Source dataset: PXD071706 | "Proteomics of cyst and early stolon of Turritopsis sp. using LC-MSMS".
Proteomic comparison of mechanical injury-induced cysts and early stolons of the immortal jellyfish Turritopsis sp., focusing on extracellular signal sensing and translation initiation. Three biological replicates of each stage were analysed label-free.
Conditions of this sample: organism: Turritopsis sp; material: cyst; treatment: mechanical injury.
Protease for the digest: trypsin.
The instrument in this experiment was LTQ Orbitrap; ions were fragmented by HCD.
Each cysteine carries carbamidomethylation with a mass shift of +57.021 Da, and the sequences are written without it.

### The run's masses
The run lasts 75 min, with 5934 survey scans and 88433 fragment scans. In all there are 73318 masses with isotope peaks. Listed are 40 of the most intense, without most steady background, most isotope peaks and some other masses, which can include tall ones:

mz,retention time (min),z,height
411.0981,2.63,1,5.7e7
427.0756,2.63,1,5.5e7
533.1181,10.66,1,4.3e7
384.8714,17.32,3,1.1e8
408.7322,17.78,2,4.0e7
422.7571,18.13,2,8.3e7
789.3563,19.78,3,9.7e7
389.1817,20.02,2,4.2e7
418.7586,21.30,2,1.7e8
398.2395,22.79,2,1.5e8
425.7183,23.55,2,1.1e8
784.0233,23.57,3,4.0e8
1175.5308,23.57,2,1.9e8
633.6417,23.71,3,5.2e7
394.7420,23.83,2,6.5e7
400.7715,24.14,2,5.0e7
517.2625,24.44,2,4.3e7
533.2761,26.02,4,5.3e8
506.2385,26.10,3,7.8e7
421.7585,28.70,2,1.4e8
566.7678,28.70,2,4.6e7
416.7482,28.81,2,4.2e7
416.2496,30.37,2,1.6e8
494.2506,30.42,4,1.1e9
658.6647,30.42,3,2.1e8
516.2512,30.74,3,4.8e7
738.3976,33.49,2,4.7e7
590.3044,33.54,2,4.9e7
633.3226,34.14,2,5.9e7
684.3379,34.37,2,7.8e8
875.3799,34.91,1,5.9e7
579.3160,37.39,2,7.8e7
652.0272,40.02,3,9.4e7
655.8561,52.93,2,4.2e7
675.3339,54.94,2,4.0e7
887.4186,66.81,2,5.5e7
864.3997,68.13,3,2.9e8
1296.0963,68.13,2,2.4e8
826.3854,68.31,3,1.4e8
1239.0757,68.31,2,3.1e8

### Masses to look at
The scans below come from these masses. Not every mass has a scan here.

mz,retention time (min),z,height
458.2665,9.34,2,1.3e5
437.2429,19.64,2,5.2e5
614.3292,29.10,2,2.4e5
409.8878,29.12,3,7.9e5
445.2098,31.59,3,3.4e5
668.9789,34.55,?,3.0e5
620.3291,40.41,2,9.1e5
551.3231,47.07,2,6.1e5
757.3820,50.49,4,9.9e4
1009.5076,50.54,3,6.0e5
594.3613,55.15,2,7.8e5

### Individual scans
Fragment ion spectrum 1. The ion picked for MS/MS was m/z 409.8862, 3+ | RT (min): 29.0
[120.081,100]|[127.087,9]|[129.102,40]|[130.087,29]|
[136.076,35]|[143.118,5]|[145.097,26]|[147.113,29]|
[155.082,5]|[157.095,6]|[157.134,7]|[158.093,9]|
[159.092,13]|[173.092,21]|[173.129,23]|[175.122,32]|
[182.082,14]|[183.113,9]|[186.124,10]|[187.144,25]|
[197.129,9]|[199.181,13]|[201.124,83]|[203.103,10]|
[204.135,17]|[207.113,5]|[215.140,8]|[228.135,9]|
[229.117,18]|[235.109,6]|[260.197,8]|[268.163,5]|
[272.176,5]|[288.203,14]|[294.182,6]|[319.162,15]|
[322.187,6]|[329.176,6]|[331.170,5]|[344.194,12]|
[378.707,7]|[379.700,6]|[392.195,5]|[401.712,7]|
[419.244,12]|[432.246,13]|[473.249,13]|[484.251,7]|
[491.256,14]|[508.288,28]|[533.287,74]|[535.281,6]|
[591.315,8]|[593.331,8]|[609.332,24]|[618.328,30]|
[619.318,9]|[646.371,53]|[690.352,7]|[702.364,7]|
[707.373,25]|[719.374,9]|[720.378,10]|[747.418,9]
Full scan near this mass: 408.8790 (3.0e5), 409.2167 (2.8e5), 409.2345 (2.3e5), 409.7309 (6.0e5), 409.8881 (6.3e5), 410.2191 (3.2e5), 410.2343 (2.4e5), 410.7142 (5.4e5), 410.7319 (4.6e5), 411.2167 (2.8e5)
Fragment annotation: 175.122 (y1), 322.187 (y2), 508.288 (y4), 609.332 (y5), 186.124 (b2), 344.194 (b4), 491.256 (b5), 619.318 (b6), 720.378 (b7), 158.093 (y1-17), 392.195 (y3-17), 591.315 (y5-18), 719.374 (y6-18), 473.249 (b5-18), 702.364 (b7-18), 401.712 (b8-17^2+), 120.081 (immonium F)
Ranking: {"KGSAFQTVSFR": "99%"}

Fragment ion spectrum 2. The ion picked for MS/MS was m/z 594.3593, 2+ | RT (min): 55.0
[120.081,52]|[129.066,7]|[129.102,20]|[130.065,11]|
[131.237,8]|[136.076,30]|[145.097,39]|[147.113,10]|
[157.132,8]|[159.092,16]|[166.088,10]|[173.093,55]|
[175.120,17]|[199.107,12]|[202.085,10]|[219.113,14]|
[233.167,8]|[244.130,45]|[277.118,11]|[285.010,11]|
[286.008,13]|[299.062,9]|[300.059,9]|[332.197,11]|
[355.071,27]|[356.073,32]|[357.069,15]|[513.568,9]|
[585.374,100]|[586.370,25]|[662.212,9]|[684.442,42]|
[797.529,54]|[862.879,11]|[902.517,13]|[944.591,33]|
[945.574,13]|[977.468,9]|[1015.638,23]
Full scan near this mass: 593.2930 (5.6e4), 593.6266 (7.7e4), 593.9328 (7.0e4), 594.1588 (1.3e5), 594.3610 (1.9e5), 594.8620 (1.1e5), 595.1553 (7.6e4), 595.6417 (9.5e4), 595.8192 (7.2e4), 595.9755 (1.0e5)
Fragment annotation: 175.120 (y1), 585.374 (y5), 684.442 (y6), 797.529 (y7), 944.591 (y8), 1015.638 (y9), 173.093 (b2), 244.130 (b3), 145.097 (a2), 219.113 (AF internal), 332.197 (AFL internal), 120.081 (immonium F)
Ranking: {"TAAFLVPILSR": "99%"}

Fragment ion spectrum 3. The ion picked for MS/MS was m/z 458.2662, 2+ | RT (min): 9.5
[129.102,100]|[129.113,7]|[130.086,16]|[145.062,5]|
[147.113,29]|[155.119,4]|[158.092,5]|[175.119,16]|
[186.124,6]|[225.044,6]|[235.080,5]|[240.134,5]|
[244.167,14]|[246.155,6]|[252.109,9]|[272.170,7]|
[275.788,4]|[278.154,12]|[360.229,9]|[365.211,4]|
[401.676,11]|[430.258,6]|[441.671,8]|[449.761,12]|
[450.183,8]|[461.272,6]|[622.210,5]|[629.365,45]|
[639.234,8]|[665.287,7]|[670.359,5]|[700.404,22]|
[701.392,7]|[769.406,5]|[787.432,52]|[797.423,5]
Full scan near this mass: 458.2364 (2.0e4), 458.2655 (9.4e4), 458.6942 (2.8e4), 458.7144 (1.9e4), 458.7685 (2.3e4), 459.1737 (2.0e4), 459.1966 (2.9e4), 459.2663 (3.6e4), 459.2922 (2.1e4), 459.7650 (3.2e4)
Fragment annotation: 147.113 (y1), 360.229 (y4), 461.272 (y5), 629.365 (y7), 700.404 (y8), 787.432 (y9), 670.359 (b8), 769.406 (b9), 129.102 (y1-18), 130.086 (y1-17), 449.761 (p-17^2+), 240.134 (APA internal)
Ranking: {"KSAPATGGVK": "98%"}

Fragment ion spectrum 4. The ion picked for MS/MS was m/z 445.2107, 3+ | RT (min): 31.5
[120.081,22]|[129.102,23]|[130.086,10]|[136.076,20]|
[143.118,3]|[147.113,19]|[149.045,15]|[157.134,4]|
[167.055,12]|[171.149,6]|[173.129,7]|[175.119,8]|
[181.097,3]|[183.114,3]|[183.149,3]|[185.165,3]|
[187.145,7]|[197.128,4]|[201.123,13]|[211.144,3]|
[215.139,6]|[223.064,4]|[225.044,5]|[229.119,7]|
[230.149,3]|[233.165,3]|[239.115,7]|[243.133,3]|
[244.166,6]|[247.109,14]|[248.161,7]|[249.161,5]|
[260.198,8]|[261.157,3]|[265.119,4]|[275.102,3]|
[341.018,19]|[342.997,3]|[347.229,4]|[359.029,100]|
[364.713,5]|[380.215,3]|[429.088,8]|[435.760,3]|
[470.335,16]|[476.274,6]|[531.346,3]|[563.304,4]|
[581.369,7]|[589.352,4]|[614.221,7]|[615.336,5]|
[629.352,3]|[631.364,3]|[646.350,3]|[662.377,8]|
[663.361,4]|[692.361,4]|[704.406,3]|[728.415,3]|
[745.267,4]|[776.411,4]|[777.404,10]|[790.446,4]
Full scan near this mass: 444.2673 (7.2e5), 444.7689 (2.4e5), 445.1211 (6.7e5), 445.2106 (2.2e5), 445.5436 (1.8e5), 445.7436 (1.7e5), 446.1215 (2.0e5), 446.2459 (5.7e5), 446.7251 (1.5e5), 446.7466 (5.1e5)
Fragment annotation: 147.113 (y1), 248.161 (y2), 347.229 (y3), 476.274 (y4), 589.352 (y5), 239.115 (b2), 614.221 (b5), 745.267 (b6), 129.102 (y1-18), 130.086 (y1-17), 230.149 (y2-18)
Ranking: {"THMEDMIEVTK": "90%"}

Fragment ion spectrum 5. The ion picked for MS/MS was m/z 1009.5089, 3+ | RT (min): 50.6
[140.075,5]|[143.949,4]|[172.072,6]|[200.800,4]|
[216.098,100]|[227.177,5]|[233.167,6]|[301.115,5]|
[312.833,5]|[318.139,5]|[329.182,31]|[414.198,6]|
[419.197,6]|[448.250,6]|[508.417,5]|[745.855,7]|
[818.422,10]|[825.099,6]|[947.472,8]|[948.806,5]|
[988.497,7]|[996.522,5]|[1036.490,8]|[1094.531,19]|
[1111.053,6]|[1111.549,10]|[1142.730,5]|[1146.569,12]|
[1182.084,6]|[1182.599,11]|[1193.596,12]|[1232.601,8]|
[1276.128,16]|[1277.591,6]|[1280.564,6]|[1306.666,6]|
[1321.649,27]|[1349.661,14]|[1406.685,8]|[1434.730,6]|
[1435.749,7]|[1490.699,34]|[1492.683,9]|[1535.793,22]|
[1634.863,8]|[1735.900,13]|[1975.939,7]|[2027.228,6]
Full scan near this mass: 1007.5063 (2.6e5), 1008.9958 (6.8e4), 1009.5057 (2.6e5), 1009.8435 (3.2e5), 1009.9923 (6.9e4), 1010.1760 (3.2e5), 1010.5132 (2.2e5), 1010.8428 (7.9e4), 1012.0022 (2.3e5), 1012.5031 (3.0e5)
Fragment annotation: 818.422 (y7), 947.472 (y8), 1094.531 (y9), 1193.596 (y10), 1321.649 (y11), 1434.730 (y12), 1535.793 (y13), 1634.863 (y14), 1735.900 (y15), 996.522 (y17^2+), 1111.053 (y19^2+), 1146.569 (y20^2+), 1182.084 (y21^2+), 1232.601 (y22^2+), 1349.661 (y24^2+), 216.098 (b2), 329.182 (b3), 1276.128 (b23^2+), 301.115 (ADN internal), 1111.549 (y19^2+ isotope)
Ranking: {"SQIFSTAADNQQTVTIQVFEGERPMTK": "99%"}

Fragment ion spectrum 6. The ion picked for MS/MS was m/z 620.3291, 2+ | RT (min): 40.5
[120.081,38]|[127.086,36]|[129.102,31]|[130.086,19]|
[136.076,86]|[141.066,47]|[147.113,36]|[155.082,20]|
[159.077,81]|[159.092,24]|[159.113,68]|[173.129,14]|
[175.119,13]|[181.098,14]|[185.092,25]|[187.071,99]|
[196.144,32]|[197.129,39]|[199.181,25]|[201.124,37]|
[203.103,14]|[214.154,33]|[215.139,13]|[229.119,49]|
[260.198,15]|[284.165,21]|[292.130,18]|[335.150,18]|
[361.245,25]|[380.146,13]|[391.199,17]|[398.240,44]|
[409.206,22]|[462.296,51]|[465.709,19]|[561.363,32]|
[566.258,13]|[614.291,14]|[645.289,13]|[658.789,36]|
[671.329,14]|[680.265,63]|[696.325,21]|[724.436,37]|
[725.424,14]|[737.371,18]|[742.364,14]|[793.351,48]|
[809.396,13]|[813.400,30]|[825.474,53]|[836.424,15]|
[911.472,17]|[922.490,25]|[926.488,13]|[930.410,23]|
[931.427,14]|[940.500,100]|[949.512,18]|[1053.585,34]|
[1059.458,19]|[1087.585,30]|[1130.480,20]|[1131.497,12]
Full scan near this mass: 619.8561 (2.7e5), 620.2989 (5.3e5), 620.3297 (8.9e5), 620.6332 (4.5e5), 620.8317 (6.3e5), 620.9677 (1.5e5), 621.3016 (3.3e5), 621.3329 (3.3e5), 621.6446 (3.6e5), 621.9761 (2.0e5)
Fragment annotation: 147.113 (y1), 260.198 (y2), 361.245 (y3), 462.296 (y4), 561.363 (y5), 825.474 (y7), 940.500 (y8), 1053.585 (y9), 187.071 (b2), 129.102 (y1-18), 130.086 (y1-17), 922.490 (y8-18), 159.077 (a2), 380.146 (DTY internal), 136.076 (immonium Y)
Ranking: {"GEIDTYVTTLK": "99%"}

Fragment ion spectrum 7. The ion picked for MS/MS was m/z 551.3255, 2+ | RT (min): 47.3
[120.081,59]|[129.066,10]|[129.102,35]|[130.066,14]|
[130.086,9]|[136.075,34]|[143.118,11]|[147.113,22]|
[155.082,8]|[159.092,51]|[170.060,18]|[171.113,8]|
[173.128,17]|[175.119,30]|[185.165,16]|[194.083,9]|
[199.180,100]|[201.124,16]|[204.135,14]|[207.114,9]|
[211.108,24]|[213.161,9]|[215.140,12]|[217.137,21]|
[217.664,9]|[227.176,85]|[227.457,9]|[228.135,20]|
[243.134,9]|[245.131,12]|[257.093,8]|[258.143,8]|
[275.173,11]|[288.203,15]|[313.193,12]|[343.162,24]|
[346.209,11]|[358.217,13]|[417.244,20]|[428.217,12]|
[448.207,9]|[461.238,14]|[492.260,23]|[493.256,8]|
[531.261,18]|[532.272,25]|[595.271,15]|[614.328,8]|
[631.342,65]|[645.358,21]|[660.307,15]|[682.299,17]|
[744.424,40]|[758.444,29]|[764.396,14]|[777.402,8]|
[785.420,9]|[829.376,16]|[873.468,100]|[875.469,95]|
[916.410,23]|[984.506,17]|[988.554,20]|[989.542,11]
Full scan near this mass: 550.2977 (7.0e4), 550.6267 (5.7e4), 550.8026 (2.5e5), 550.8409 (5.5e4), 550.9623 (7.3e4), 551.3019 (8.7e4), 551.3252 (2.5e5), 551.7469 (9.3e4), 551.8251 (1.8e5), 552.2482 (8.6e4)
Fragment annotation: 147.113 (y1), 204.135 (y2), 275.173 (y3), 346.209 (y4), 461.238 (y5), 631.342 (y7), 744.424 (y8), 875.469 (y9), 988.554 (y10), 227.176 (b2), 358.217 (b3), 129.102 (y1-18), 130.086 (y1-17), 258.143 (y3-17), 199.180 (a2)
Ranking: {"ILMLGLDAAGK": "99%"}

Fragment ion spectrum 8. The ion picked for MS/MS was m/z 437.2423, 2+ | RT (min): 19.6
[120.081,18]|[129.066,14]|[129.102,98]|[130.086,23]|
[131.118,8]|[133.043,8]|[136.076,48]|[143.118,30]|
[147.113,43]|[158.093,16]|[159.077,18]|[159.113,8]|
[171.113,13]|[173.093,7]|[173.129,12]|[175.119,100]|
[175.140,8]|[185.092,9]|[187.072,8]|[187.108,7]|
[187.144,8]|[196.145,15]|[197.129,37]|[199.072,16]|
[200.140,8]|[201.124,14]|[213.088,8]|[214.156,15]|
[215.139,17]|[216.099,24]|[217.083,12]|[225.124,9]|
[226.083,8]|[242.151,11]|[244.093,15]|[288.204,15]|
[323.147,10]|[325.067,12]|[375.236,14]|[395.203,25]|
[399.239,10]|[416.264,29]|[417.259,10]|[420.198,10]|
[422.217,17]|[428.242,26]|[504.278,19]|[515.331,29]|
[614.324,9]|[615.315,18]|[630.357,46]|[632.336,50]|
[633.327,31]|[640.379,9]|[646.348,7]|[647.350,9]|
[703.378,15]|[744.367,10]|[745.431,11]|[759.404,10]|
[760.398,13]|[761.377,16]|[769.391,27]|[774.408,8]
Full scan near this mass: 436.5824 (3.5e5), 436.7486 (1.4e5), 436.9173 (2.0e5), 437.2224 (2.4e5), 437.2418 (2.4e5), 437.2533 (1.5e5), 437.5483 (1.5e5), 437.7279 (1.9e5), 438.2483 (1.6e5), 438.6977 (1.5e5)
Fragment annotation: none made
Ranking: no reliable match

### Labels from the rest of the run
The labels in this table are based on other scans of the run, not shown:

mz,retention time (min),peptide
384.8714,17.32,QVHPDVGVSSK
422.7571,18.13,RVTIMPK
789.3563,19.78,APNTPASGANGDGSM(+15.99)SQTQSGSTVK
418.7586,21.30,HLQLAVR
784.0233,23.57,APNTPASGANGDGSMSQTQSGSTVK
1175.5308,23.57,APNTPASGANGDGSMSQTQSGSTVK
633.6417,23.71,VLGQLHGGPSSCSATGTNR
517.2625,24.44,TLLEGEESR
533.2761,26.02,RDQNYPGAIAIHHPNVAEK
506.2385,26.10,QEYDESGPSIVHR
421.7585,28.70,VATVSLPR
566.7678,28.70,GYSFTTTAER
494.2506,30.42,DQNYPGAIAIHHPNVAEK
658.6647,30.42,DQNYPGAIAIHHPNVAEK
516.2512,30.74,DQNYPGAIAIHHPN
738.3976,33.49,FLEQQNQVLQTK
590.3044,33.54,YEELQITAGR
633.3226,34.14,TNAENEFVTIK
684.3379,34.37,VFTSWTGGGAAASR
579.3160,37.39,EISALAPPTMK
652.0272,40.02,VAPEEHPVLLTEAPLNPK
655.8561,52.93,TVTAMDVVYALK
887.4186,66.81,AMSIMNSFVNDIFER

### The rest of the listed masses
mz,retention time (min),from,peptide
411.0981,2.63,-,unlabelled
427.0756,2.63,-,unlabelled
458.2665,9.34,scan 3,KSAPATGGVK
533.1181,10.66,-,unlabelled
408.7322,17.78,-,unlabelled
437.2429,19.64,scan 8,unlabelled
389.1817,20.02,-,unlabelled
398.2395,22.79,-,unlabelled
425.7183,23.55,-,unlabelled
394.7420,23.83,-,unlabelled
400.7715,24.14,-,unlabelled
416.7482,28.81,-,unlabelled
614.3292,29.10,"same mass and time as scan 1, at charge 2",KGSAFQTVSFR
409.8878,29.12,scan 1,KGSAFQTVSFR
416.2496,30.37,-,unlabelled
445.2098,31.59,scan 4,THMEDMIEVTK
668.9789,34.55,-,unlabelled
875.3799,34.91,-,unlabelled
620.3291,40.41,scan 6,GEIDTYVTTLK
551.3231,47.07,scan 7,ILMLGLDAAGK
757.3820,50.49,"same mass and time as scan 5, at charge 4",SQIFSTAADNQQTVTIQVFEGERPMTK
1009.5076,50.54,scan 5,SQIFSTAADNQQTVTIQVFEGERPMTK
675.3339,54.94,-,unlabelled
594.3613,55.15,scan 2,TAAFLVPILSR
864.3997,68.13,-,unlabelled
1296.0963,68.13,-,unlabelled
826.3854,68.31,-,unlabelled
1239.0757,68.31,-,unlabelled